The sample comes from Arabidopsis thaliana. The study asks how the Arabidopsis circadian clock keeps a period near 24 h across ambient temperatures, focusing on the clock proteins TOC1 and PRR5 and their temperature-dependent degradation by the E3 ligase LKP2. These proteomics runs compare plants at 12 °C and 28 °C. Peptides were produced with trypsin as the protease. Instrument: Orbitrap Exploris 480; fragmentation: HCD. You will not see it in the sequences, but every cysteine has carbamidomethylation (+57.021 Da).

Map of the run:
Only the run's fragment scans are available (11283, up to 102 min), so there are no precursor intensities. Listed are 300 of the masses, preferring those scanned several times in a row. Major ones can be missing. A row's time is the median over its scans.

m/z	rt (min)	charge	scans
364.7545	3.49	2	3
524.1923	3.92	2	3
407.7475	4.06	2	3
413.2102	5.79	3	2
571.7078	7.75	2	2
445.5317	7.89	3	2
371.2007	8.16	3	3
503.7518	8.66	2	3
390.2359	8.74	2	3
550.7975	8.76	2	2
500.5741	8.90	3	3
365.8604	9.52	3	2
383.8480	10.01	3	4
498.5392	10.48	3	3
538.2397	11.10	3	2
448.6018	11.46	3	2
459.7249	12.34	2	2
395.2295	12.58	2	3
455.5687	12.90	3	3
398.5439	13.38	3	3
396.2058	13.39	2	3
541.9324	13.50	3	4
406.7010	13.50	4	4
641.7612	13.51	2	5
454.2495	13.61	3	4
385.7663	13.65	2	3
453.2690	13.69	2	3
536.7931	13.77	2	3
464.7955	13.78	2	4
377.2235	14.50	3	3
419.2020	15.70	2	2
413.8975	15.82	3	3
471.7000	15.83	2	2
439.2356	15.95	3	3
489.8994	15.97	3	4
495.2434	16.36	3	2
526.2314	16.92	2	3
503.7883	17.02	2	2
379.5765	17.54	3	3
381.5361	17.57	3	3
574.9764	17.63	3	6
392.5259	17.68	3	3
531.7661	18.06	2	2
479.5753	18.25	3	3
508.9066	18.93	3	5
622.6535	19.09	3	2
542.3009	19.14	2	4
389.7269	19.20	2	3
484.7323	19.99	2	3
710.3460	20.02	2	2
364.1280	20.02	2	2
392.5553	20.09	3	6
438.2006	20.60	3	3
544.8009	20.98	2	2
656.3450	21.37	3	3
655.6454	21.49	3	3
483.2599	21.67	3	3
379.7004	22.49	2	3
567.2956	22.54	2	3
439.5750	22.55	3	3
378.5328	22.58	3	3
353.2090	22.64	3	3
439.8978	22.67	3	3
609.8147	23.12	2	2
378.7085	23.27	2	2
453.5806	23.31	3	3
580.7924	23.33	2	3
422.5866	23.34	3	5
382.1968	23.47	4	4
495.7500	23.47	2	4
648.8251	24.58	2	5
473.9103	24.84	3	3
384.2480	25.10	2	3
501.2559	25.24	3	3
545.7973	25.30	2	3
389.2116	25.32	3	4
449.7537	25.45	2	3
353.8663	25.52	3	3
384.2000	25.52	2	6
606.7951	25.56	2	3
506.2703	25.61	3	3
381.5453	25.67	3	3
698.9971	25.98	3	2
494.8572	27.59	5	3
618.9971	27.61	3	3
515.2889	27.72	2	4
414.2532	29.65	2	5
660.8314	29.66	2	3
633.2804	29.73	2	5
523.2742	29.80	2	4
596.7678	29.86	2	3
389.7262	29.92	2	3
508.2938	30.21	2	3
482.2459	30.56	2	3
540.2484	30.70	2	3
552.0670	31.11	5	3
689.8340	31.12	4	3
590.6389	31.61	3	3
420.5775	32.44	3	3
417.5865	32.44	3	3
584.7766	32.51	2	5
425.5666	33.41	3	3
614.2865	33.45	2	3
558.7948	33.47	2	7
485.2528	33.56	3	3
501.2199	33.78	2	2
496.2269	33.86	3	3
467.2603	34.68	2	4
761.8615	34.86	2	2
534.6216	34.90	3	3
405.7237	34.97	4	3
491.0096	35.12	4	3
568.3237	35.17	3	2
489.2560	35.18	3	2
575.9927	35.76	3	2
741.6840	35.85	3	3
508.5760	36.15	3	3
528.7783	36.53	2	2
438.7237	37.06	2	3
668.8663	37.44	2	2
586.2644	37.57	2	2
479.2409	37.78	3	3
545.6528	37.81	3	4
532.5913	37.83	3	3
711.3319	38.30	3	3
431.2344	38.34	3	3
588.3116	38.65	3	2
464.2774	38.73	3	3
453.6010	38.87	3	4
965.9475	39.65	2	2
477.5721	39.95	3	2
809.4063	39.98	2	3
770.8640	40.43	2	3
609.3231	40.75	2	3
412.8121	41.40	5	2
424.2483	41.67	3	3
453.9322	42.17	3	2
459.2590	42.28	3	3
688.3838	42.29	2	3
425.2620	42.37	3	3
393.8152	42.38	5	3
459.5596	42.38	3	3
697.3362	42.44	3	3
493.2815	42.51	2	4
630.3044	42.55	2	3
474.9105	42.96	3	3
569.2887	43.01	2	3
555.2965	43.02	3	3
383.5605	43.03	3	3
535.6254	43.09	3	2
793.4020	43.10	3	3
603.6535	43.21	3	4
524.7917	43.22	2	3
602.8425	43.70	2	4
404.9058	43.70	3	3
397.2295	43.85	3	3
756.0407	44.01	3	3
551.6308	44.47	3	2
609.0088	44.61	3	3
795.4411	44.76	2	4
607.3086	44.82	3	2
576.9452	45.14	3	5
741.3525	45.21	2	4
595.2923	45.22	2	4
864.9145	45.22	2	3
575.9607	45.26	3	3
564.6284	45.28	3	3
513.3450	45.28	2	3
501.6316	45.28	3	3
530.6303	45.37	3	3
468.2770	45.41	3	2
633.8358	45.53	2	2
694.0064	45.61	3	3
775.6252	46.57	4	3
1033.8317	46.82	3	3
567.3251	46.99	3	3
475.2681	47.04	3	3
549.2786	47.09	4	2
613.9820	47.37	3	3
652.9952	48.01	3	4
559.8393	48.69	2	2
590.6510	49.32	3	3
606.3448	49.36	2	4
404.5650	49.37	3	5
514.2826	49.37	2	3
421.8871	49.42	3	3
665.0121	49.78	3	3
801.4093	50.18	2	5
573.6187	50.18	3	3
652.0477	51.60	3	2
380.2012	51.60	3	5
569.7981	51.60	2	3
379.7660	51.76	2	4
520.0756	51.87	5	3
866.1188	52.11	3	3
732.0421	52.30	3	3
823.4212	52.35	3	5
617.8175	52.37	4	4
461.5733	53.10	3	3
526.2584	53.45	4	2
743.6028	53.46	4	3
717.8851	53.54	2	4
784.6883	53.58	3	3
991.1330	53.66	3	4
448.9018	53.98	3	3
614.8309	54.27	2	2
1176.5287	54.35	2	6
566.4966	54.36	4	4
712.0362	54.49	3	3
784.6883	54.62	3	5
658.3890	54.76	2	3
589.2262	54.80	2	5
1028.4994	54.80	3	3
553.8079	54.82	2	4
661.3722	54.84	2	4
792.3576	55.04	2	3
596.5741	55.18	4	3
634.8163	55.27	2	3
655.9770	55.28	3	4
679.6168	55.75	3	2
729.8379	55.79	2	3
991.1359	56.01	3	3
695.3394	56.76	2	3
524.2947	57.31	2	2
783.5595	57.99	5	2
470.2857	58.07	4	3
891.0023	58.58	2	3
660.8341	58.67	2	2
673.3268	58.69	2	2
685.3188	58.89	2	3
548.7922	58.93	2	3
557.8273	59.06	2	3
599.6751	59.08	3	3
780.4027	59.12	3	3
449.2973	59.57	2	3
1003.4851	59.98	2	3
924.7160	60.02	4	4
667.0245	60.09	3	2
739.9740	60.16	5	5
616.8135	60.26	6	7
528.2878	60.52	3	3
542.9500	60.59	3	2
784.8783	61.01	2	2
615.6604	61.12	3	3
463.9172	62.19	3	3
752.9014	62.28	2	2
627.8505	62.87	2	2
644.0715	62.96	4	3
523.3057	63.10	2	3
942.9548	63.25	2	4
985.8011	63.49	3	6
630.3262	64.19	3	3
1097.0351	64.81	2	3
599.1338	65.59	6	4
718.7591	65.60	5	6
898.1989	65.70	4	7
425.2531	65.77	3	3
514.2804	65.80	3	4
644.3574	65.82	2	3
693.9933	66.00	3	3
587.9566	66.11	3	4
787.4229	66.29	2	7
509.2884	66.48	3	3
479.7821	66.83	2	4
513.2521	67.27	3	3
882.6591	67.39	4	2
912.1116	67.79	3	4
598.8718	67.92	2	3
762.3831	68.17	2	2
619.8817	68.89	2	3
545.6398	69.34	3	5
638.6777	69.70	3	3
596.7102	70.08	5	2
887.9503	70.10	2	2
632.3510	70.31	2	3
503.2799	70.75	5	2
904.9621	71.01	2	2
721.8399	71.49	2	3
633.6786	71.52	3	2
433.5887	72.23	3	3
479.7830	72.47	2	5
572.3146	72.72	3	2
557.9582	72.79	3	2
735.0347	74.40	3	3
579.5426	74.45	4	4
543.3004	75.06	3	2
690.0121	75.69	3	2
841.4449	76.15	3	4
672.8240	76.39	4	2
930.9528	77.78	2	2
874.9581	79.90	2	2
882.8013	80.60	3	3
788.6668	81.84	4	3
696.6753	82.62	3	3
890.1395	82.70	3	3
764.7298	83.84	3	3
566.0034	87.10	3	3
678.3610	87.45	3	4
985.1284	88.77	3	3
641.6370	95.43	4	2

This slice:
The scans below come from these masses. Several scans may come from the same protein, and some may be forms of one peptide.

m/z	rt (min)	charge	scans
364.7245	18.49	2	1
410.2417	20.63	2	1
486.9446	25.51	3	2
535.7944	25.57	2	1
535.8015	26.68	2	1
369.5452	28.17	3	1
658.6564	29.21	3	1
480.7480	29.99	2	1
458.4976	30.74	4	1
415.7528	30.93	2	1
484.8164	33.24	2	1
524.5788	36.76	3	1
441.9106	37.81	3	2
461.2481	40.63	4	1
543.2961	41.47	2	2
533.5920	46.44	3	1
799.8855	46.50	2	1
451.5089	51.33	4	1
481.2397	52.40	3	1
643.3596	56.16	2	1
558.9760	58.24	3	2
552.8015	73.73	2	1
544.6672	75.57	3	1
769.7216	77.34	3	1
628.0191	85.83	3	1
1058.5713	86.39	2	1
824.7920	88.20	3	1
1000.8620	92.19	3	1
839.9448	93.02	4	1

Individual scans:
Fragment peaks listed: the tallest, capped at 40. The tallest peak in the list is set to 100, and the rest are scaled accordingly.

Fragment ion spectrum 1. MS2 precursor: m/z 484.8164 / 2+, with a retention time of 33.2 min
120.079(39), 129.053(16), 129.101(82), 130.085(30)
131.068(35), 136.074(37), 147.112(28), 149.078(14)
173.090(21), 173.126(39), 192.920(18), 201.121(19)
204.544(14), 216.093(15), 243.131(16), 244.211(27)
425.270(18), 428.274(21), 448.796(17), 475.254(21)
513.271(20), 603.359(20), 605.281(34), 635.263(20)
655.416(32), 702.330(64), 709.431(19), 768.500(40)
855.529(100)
Leading candidate: ISLARPALK
Confidence: 0.99
Other candidates: none close
Fragment matches:
y1-H2O	129.10
y1-NH3	130.09
y1	147.11
a2	173.13
b2	201.12
y8^2	428.27
y6	655.42
b7	709.43
y7	768.50
y8	855.53

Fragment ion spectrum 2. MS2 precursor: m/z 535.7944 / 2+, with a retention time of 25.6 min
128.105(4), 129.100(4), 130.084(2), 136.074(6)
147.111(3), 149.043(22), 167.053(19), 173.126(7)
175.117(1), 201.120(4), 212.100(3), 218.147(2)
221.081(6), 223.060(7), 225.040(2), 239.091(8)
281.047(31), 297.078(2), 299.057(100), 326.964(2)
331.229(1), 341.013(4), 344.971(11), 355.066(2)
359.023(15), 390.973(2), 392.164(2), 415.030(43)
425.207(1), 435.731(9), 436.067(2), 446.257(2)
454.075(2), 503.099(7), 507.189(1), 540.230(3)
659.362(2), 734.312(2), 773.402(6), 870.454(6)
Leading candidate: VTPNNVDIAK
Confidence: 0.90
Other candidates: none close
Fragment matches:
y1-H2O	129.10
y1-NH3	130.08
y1	147.11
a2	173.13
b2	201.12
y2	218.15
y3	331.23
y8^2	435.73
y4	446.26
y6	659.36
y7	773.40
y8	870.45

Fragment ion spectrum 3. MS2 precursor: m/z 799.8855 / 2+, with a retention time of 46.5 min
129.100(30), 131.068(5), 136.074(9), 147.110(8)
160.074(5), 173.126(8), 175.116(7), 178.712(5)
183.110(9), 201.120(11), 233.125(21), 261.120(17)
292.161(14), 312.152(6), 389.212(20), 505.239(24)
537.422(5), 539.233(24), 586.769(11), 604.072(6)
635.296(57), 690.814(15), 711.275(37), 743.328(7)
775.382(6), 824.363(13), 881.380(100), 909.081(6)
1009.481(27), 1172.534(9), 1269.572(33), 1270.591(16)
Leading candidate: LSEPYKGIGDCFGR
Confidence: 0.99
Other candidates: none close
Fragment matches:
immonium Y	136.07
a2	173.13
y1	175.12
b2-H2O	183.11
b2	201.12
internal PY-CO	233.13
internal PY	261.12
internal YK	292.16
b3-H2O	312.15
internal PYK	389.21
y9^2	505.24
y4	539.23
y10^2	586.77
y11^2	635.30
y12-H2O^2	690.81
y6	711.28
y13^2	743.33
b7	775.38
y7	824.36
y8	881.38
y9	1009.48
y10	1172.53

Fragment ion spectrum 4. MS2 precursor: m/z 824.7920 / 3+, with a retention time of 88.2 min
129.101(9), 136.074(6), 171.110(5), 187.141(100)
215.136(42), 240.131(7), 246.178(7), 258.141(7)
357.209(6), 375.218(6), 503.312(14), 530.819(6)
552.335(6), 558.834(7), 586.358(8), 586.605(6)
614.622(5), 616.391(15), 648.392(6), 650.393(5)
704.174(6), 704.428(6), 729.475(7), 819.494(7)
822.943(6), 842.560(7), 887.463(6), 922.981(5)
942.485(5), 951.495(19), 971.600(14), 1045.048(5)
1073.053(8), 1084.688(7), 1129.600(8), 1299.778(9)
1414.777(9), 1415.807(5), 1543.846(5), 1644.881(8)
Leading candidate: TILGSVGAETEDSQIELLLKEVK
Confidence: 0.90
Other candidates: none close
Fragment matches:
y1-H2O	129.10
internal LG	171.11
a2	187.14
b2	215.14
internal KE-H2O	240.13
y2	246.18
internal KE	258.14
y3-H2O	357.21
y3	375.22
y4	503.31
y5	616.39
y11^2	650.39
y6	729.48
y14^2	822.94
y7	842.56
y15^2	887.46
y16^2	922.98
y17-H2O^2	942.49
y17^2	951.50
y8	971.60
y20^2	1073.05
y9	1084.69
y21^2	1129.60
y11	1299.78
y13	1543.85
y14	1644.88

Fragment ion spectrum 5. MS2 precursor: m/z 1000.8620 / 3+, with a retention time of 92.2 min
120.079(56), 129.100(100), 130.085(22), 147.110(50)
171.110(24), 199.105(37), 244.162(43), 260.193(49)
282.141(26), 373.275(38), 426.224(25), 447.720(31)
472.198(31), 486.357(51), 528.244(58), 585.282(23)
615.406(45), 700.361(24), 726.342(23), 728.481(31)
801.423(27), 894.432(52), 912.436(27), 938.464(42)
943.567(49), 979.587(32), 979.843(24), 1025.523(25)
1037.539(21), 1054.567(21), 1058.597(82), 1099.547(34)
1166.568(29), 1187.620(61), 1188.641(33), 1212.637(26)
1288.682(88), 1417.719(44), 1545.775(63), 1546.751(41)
Leading candidate: ASPTTGDIKDILGSVGAETEDSQIELLLK
Confidence: 0.90
Other candidates: none close
Fragment matches:
y1-H2O	129.10
y1-NH3	130.09
y1	147.11
internal LG	171.11
internal PT	199.11
y2	260.19
y3	373.28
internal PTTGD	472.20
y4	486.36
internal PTTGDI	585.28
y12-H2O^2	700.36
y6	728.48
y8	943.57
y9	1058.60
b11	1099.55
b12	1212.64
y11	1288.68
y12	1417.72
y14	1545.78

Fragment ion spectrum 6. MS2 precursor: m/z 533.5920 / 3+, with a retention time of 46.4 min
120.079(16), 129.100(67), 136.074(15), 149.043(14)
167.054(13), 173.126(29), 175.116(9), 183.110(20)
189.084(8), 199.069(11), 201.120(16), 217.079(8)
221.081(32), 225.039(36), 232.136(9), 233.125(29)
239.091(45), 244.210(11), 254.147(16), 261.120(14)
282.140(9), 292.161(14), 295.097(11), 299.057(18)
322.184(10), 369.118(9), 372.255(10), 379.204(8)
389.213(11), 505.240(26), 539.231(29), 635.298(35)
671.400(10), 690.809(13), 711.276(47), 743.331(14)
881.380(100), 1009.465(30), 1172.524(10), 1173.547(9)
The same neutral mass as scan 3, at another charge and at about the same time. Recurring here: that scan's y4, y6, y8, y9, y9^2, y10, y11^2 and y13^2.
Leading candidate: LSEPYKGIGDCFGR
Confidence: 0.99
Other candidates: none close
Fragment matches:
immonium F	120.08
immonium Y	136.07
a2	173.13
y1	175.12
b2-H2O	183.11
internal SE-CO	189.08
internal SE-H2O	199.07
b2	201.12
internal SE	217.08
y2	232.14
internal PY-CO	233.13
internal PY	261.12
internal YK	292.16
y3	379.20
internal PYK	389.21
y9^2	505.24
y4	539.23
y11^2	635.30
y12-H2O^2	690.81
y6	711.28
y13^2	743.33
y8	881.38
y9	1009.47
y10	1172.52

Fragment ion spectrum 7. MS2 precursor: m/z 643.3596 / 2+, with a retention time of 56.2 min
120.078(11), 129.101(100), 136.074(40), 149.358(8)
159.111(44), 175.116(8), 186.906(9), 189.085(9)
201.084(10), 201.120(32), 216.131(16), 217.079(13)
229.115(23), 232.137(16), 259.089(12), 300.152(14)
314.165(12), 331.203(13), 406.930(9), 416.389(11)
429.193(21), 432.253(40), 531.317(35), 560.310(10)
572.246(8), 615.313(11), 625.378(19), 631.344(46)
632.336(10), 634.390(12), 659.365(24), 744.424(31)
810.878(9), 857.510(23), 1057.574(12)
Leading candidate: DLAELIAAGREK
Confidence: 0.99
Other candidates: none close
Fragment matches:
y1-H2O	129.10
a2	201.12
b2	229.12
b3	300.15
internal LAE	314.17
b4	429.19
y3	432.25
y5	560.31
y6	631.34
y7	744.42
y8	857.51

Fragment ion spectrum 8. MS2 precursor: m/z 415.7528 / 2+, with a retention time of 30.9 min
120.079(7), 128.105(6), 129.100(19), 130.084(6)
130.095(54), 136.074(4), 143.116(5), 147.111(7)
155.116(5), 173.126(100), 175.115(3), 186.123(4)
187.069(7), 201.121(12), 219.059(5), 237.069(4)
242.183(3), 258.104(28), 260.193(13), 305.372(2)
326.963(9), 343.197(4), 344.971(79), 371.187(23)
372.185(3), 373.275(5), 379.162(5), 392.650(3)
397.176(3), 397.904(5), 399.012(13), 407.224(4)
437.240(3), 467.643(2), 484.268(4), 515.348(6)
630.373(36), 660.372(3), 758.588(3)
Leading candidate: TVDAALIK
Confidence: 0.98
Other candidates: none close
Fragment matches:
y1-H2O	129.10
y1-NH3	130.08
y1	147.11
a2	173.13
b2	201.12
y2-H2O	242.18
internal DAA	258.10
y2	260.19
internal DAAL	371.19
y3	373.28
y5	515.35
y6	630.37

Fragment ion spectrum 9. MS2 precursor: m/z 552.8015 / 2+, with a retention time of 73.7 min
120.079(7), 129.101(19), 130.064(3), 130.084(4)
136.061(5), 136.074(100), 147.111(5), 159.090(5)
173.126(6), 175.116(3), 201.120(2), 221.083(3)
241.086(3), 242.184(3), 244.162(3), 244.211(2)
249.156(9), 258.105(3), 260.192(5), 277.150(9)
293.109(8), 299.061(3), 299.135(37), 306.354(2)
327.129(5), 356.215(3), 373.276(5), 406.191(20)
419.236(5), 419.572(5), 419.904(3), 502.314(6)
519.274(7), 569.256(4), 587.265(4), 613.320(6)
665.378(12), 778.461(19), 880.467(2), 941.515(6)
Leading candidate: YYIYELLK
Confidence: 0.99
Other candidates: none close
Fragment matches:
y1-H2O	129.10
y1-NH3	130.08
immonium Y	136.07
y1	147.11
y2-H2O	242.18
internal YI-CO	249.16
y2	260.19
internal YI	277.15
internal YE	293.11
a2	299.14
b2	327.13
internal ELL	356.22
y3	373.28
internal IYE	406.19
y4	502.31
internal IYEL	519.27
internal YIYE	569.26
y5	665.38
y6	778.46
y7	941.52

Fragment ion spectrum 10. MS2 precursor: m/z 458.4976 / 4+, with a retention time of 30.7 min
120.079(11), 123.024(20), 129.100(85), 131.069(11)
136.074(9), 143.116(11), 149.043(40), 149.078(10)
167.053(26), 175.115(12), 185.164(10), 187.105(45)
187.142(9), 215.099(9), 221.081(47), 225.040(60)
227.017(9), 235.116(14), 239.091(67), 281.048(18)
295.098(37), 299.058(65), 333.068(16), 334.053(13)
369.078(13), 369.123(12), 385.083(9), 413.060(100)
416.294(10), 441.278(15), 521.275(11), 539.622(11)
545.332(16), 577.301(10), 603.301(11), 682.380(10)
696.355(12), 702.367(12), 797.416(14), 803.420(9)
Leading candidate: DVKPHNVMIDHELRK
Confidence: 0.90
Other candidates: none close
Fragment matches:
y1-H2O	129.10
a2	187.11
b2	215.10
y3	416.29
y8^2	521.28
y13^3	539.62
y4	545.33
b5	577.30
y5	682.38
y11^2	696.36
y6	797.42

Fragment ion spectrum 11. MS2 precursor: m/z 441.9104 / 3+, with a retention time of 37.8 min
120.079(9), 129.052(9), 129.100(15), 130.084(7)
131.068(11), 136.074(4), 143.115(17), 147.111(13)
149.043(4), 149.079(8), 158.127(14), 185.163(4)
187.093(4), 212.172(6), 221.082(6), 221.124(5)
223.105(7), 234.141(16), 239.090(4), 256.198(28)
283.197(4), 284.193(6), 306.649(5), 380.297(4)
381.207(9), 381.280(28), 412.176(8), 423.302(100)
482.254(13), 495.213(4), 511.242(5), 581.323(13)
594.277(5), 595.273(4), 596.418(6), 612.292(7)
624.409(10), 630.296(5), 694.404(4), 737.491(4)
Leading candidate: EGKDVTIVTFSK
Confidence: 0.99
Other candidates: none close
Fragment matches:
immonium F	120.08
y1-H2O	129.10
y1-NH3	130.08
y1	147.11
b3-H2O^2	149.08
y2	234.14
b6-H2O^2	306.65
y3	381.21
b4-H2O	412.18
y4	482.25
b5-H2O	511.24
y5	581.32
b6-H2O	612.29
b6	630.30
y6	694.40

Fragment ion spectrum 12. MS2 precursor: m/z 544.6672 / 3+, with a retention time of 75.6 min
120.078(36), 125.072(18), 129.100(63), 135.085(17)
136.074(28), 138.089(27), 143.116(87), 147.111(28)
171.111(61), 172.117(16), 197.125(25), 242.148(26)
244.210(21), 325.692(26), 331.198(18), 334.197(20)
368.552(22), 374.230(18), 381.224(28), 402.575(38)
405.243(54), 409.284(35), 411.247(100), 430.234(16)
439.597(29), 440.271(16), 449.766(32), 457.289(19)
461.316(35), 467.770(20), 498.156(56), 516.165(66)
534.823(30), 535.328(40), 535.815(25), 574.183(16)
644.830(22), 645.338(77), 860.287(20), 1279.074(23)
Leading candidate: no confident match

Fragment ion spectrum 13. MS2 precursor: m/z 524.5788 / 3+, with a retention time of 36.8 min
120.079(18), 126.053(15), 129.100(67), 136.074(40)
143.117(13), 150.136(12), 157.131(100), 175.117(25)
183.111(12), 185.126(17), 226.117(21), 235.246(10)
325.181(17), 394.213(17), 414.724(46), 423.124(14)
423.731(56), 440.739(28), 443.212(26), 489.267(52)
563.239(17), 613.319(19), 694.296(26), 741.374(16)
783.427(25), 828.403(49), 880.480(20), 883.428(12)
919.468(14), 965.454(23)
Leading candidate: ALDFCHSQGIMHR
Confidence: 0.99
Other candidates: none close
Fragment matches:
immonium F	120.08
a2	157.13
y1	175.12
b2	185.13
y3	443.21
y9^2	563.24
y5	613.32
y11^2	694.30
y6	741.37
y7	828.40
y8	965.45

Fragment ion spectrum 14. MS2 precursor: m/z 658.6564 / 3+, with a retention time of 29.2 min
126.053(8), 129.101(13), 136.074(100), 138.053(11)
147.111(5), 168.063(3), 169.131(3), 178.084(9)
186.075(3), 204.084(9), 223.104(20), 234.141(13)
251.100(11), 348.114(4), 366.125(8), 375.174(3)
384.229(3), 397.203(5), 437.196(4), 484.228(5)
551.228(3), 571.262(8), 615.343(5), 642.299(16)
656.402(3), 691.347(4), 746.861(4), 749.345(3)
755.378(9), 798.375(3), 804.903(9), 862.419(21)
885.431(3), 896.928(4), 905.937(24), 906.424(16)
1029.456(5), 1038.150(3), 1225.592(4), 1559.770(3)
Leading candidate: YSDVQRPVSGSGVASSYSK
Confidence: 0.99
Other candidates: none close
Fragment matches:
y1-H2O	129.10
immonium Y	136.07
y1	147.11
a2	223.10
y2	234.14
b2	251.10
b3-H2O	348.11
b3	366.13
b6^2	375.17
internal VQR	384.23
y3	397.20
y4	484.23
y5	571.26
y6	642.30
y14^2	691.35
y15-NH3^2	746.86
b6	749.35
y15^2	755.38
y8	798.38
y16^2	804.90
y17^2	862.42
y9	885.43
y18-H2O^2	896.93
y18^2	905.94
y11	1029.46
y13	1225.59

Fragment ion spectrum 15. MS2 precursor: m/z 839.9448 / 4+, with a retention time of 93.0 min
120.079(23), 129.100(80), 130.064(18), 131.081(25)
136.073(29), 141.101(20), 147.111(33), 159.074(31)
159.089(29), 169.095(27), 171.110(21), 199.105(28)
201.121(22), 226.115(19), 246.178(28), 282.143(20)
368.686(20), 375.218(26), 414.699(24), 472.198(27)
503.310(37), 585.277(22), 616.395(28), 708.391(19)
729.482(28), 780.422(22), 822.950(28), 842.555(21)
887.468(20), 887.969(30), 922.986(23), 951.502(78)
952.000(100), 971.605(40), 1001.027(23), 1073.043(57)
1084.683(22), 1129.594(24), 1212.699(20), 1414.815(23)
Relative to scan 5, the neutral mass is about 356.19 Da heavier. Shared peaks include that scan's y1. Shifted by that mass: that scan's y4 to 842.56 (y7 here), y6 to 1084.68 (y9 here).
Leading candidate: ASPTTGDIKDILGSVGAETEDSQIELLLKEVK
Confidence: 0.99
Other candidates: none close
Fragment matches:
y1-H2O	129.10
a2	131.08
y1	147.11
b2	159.07
internal LG	171.11
internal PT	199.11
y2	246.18
y3	375.22
internal PTTGD	472.20
y4	503.31
internal PTTGDI	585.28
y5	616.40
y6	729.48
y14^2	822.95
y7	842.56
y15^2	887.47
y15^2 iso1	887.97
y16^2	922.99
y17^2	951.50
y17^2 iso1	952.00
y8	971.61
y18^2	1001.03
y20^2	1073.04
y9	1084.68
y21^2	1129.59

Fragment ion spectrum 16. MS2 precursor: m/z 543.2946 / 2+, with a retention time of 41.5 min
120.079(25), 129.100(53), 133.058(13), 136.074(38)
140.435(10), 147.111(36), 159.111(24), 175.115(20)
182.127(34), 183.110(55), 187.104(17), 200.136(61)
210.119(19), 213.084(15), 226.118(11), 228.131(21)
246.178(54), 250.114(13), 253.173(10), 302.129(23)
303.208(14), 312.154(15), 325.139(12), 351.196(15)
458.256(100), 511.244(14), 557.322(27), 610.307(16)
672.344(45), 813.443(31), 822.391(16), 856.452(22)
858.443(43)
Leading candidate: QVSVDVPDVK
Confidence: 0.99
Other candidates: none close
Fragment matches:
y1-H2O	129.10
y1	147.11
internal VS-CO	159.11
internal VS	187.10
a2	200.14
b2-H2O	210.12
internal PD	213.08
b2	228.13
y2	246.18
internal SVD	302.13
internal DVP	312.15
y4	458.26
b5-H2O	511.24
y5	557.32
b6-H2O	610.31
y6	672.34
b8-H2O	822.39
y8	858.44

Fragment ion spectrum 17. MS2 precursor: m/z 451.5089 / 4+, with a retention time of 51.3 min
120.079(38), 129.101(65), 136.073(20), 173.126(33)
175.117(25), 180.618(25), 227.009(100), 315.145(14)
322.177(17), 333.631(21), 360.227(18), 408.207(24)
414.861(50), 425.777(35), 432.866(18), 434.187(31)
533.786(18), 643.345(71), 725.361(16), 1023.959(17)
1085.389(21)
Leading candidate: KSLSINEFLKPADGKR
Confidence: 0.60
Other candidates: something else - 0.40
Fragment matches:
immonium F	120.08
y1	175.12
y3^2	180.62
y6^2	322.18
y6	643.35

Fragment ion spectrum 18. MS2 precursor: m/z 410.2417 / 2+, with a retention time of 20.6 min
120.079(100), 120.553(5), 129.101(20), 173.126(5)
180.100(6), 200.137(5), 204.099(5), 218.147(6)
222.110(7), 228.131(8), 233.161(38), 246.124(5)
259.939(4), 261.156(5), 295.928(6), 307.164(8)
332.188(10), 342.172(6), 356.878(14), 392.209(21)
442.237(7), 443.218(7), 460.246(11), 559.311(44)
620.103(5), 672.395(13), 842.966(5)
Leading candidate: FLVQNAK
Confidence: 0.99
Other candidates: none close
Fragment matches:
immonium F	120.08
y1-H2O	129.10
y2-H2O	200.14
y2	218.15
y4-NH3^2	222.11
internal VQ	228.13
a2	233.16
b2	261.16
y3	332.19
internal VQN	342.17
y4-H2O	442.24
y4-NH3	443.22
y4	460.25
y5	559.31
y6	672.40

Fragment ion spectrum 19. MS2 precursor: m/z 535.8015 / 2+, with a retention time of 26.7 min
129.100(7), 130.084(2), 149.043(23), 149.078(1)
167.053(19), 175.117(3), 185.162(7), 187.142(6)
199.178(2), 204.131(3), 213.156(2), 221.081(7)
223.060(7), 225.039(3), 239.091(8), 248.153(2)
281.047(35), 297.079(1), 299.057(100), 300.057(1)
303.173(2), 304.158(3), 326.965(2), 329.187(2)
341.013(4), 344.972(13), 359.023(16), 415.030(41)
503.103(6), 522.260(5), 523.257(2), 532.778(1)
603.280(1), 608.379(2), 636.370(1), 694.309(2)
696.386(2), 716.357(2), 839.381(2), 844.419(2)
Leading candidate: IIQLQGDQR
Confidence: 0.90
Other candidates: none close
Fragment matches:
y1	175.12
a2	199.18
y2	303.17
y5	603.28
b6-NH3	636.37
y6	716.36
y7	844.42

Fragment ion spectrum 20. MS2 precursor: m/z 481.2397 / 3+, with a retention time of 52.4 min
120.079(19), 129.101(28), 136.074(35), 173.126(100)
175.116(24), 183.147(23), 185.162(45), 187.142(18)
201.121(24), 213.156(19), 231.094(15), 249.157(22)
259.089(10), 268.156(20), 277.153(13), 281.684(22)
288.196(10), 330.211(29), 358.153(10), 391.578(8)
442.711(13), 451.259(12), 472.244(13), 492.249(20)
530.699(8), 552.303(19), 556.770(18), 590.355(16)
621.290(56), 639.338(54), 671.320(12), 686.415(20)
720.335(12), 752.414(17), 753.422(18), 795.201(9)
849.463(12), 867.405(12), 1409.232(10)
Leading candidate: TVEEVFSDFRGR
Confidence: 0.90
Other candidates: none close
Fragment matches:
immonium F	120.08
a2	173.13
y1	175.12
b2	201.12
y4^2	268.16
internal VEE	358.15
y7^2	442.71
y8^2	492.25
y9^2	556.77
y10^2	621.29
y6-NH3	720.34
y7-NH3	867.41
Likely co-fragmented peptide: KKGYIPLSTYLR (3+, m/z 480.29): y3 451.26, y4 552.30, b5 590.36, y5 639.34, y6 752.41

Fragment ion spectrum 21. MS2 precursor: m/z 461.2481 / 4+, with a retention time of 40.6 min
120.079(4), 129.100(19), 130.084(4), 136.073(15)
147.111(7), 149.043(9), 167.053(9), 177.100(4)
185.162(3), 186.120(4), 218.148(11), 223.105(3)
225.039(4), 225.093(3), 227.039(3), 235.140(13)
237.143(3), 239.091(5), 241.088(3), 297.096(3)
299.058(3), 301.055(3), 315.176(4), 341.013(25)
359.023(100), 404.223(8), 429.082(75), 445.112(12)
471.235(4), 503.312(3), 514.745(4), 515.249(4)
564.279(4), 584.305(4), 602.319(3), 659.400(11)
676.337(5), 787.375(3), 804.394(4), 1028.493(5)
Leading candidate: AGKFPTLVSHQESLEAK
Confidence: 0.90
Other candidates: none close
Fragment matches:
b3-H2O^2	120.08
y1-H2O	129.10
y1-NH3	130.08
y1	147.11
y2	218.15
b4	404.22
y8^2	471.24
y9^2	514.75
y9^2 iso1	515.25
y10^2	564.28
b6-H2O	584.31
b6	602.32
y6	676.34
y7-NH3	787.38
y7	804.39
y9	1028.49

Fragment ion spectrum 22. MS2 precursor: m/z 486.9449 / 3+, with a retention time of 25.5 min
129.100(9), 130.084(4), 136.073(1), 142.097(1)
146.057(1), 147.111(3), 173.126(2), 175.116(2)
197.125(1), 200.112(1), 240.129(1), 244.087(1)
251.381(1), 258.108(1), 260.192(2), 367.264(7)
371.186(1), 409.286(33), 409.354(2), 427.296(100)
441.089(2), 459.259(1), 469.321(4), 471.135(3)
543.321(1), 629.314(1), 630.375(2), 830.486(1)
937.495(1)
Relative to scan 8, this peptide measures about 628.32 Da heavier. The peaks in common include that scan's y1, y2 and y6.
Leading candidate: KEDQKTVDAALIK
Confidence: 0.90
Other candidates: none close
Fragment matches:
y1-H2O	129.10
y1-NH3	130.08
y1	147.11
b2-H2O	240.13
internal DQ	244.09
y2	260.19
internal DAAL	371.19
b5	629.31
y6	630.38
y8	830.49

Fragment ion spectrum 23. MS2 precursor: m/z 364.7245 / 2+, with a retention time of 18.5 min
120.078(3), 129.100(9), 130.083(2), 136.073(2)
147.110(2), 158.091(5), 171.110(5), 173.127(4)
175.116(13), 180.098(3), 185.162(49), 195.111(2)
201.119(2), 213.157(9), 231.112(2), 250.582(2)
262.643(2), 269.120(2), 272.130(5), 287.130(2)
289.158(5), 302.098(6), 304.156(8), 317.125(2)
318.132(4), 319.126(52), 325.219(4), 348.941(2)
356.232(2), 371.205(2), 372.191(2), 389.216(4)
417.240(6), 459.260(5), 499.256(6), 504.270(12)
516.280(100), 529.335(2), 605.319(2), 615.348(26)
Leading candidate: IVGGLGGR
Confidence: 0.99
Other candidates: none close
Fragment matches:
y1-NH3	158.09
internal GL	171.11
y1	175.12
a2	185.16
b2	213.16
y3-NH3	272.13
y3	289.16
y5	459.26
y6-NH3	499.26
y6	516.28
y7	615.35
Likely co-fragmented peptide: KLM[Oxidation]PTSLER (3+, m/z 364.20): y2 304.16, b3 389.22, y3 417.24, y4 504.27, y5 605.32

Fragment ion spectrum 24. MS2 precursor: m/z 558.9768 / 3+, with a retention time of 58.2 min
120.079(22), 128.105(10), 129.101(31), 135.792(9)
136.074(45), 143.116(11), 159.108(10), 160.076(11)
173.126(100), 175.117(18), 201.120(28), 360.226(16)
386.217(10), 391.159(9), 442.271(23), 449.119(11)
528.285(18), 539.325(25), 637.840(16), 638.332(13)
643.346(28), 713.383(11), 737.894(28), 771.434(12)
Leading candidate: SLSINEFLKPADGKR
Confidence: 0.90
Other candidates: none close
Fragment matches:
immonium F	120.08
a2	173.13
y1	175.12
b2	201.12
y3	360.23
y7^2	386.22
internal NEF	391.16
y5-H2O	528.29
y11^2	637.84
y6	643.35
y13^2	737.89
y7	771.43

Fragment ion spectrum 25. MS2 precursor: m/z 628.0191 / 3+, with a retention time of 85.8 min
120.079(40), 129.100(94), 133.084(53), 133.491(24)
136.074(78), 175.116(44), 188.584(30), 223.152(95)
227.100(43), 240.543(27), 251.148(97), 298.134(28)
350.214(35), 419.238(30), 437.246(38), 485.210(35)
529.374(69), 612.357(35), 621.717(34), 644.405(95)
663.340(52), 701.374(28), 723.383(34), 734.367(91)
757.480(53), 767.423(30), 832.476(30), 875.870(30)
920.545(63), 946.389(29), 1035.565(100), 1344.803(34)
Leading candidate: HLVSPEAIDYLDKLLR
Confidence: 0.99
Other candidates: none close
Fragment matches:
immonium Y	136.07
y1	175.12
a2	223.15
internal PE	227.10
b2	251.15
internal PEA	298.13
b3	350.21
b4-H2O	419.24
b4	437.25
y4	529.37
y5	644.41
b6	663.34
y12^2	723.38
b7	734.37
y6	757.48
y7	920.55
y8	1035.57

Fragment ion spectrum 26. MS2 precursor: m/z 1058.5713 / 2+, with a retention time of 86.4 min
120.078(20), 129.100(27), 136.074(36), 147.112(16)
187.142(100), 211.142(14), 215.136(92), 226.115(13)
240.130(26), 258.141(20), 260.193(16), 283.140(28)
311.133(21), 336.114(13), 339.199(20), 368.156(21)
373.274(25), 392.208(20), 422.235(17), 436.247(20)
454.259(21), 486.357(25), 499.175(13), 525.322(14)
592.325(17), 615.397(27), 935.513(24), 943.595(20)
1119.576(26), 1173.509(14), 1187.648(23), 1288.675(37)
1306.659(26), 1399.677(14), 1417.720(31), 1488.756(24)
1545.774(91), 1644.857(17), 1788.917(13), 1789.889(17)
Leading candidate: TILGSVGAETEDSQIELLLK
Confidence: 0.99
Other candidates: none close
Fragment matches:
y1-H2O	129.10
y1	147.11
a2	187.14
b2	215.14
internal LGS-H2O	240.13
internal LGS	258.14
y2	260.19
y3	373.27
b5-H2O	454.26
y4	486.36
y5	615.40
y10	1187.65
y11	1288.68
y12	1417.72
y13	1488.76
y14	1545.77
y15	1644.86
y17	1788.92

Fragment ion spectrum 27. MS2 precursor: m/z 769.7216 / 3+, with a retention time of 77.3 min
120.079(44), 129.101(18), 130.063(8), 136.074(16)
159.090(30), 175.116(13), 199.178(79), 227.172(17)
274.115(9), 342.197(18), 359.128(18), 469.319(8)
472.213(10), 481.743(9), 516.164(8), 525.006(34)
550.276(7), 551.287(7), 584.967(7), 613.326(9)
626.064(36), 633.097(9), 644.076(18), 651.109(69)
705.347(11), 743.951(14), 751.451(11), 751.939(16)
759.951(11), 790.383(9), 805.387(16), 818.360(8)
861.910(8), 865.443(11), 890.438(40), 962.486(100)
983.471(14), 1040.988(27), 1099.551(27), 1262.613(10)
Leading candidate: LIDWGLAEFYHPGKEYNVR
Confidence: 0.99
Other candidates: none close
Fragment matches:
immonium F	120.08
immonium Y	136.07
immonium W	159.09
y1	175.12
a2	199.18
b2	227.17
b3	342.20
internal DWG	359.13
internal IDWG	472.21
y8^2	481.74
y9^2	550.28
y4	551.29
y11^2	705.35
y13^2	805.39
y14^2	861.91
y7	865.44
y15^2	890.44
y8	962.49
y16^2	983.47
y17^2	1040.99
y9	1099.55
y10	1262.61

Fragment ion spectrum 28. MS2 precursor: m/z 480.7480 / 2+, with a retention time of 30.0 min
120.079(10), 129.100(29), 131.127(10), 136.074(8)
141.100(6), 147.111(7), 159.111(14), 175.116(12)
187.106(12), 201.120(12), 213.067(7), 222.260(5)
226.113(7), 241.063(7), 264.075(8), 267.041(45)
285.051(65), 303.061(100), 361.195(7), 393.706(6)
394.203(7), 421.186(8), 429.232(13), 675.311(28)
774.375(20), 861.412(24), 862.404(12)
Leading candidate: VSVGQEWR
Confidence: 0.99
Other candidates: none close
Fragment matches:
a2	159.11
y1	175.12
b2	187.11
y2	361.20
y5	675.31
y6	774.38
y7	861.41

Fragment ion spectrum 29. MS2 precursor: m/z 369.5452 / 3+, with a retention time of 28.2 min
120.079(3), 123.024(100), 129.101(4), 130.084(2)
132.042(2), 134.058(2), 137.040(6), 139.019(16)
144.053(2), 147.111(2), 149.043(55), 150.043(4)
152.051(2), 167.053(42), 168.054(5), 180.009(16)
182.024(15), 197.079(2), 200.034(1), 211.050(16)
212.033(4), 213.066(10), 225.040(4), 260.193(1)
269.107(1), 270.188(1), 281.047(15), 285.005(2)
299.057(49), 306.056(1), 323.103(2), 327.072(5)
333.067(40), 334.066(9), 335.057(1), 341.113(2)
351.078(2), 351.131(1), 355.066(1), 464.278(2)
Leading candidate: SNAKEIGFIK
Confidence: 0.90
Other candidates: none close
Fragment matches:
immonium F	120.08
y1-H2O	129.10
y1-NH3	130.08
y1	147.11
y2	260.19
y4	464.28

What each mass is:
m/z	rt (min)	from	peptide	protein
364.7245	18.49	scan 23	IVGGLGGR	FTSH2 (or a close relative)
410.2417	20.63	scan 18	FLVQNAK	At4g10320
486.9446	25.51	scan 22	KEDQKTVDAALIK	RPL6A
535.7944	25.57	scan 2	VTPNNVDIAK	PAE1 (or a close relative)
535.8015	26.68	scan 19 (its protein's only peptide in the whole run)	IIQLQGDQR	MBG8.21 (rests on one peptide)
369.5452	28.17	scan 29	SNAKEIGFIK	RPS29A
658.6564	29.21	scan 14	YSDVQRPVSGSGVASSYSK	ECT2
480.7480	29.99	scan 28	VSVGQEWR	Ribulose bisphosphate carboxylase/oxygenase activase, chloroplastic (A0A5S9WTY3)
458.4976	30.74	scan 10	DVKPHNVMIDHELRK	CKA2 (or a close relative)
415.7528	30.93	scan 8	TVDAALIK	RPL6A
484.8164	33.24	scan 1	ISLARPALK	At4g10320
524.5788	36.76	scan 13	ALDFCHSQGIMHR	CKA2 (or a close relative)
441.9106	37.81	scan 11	EGKDVTIVTFSK	PDH2
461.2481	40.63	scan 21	AGKFPTLVSHQESLEAK	RPL10AB
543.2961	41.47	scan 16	QVSVDVPDVK	FTSH2 (or a close relative)
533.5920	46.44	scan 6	LSEPYKGIGDCFGR	AAC1
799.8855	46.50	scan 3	LSEPYKGIGDCFGR	AAC1
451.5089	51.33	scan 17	KSLSINEFLKPADGKR (uncertain)	RGGC, if the peptide is right
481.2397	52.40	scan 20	TVEEVFSDFRGR	AL6 (or a close relative)
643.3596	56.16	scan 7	DLAELIAAGREK	hypothetical protein (A0A5S9X1S0) (or a close relative)
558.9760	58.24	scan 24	SLSINEFLKPADGKR	RGGC
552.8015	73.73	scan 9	YYIYELLK	CKA2 (or a close relative)
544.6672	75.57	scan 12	not assigned	-
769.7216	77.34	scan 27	LIDWGLAEFYHPGKEYNVR	CKA2 (or a close relative)
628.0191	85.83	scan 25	HLVSPEAIDYLDKLLR	CKA2
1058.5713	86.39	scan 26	TILGSVGAETEDSQIELLLK	hypothetical protein (A0A5S9X1S0)
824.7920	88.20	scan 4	TILGSVGAETEDSQIELLLKEVK	hypothetical protein (A0A5S9X1S0)
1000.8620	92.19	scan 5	ASPTTGDIKDILGSVGAETEDSQIELLLK	hypothetical protein (A0A5S9X1S0)
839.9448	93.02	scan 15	ASPTTGDIKDILGSVGAETEDSQIELLLKEVK	hypothetical protein (A0A5S9X1S0)

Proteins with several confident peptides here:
- Scans 1 and 18: 2 peptides of Isoleucine--tRNA ligase, cytoplasmic (At4g10320, F4JLM5). These scans cover residues 694-700 and 1106-1114 of its 1190 residues.
- Scans 4, 5, 7, 15 and 26: 5 peptides of hypothetical protein (AT9943_LOCUS7855, A0A5S9X1S0). These scans cover residues 25-47, 50-61 and 187-218 of its 286 residues. 1 of the peptides could also come from a close relative.
- Scans 8 and 22: 2 peptides of Large ribosomal subunit protein eL6z (RPL6A, Q9FZ76). These scans cover residues 192-204 of its 233 residues.
- Scans 9, 10, 13, 25 and 27: 5 peptides of Casein kinase II subunit alpha-2 (CKA2, Q08466). These scans cover residues 200-235, 238-256 and 356-371 of its 403 residues. 4 of the peptides could also come from a close relative.
- Scans 16 and 23: 2 peptides of ATP-dependent zinc metalloprotease FTSH 2, chloroplastic (FTSH2, O80860). These scans cover residues 391-400 and 540-547 of its 695 residues. Each could also come from a close relative.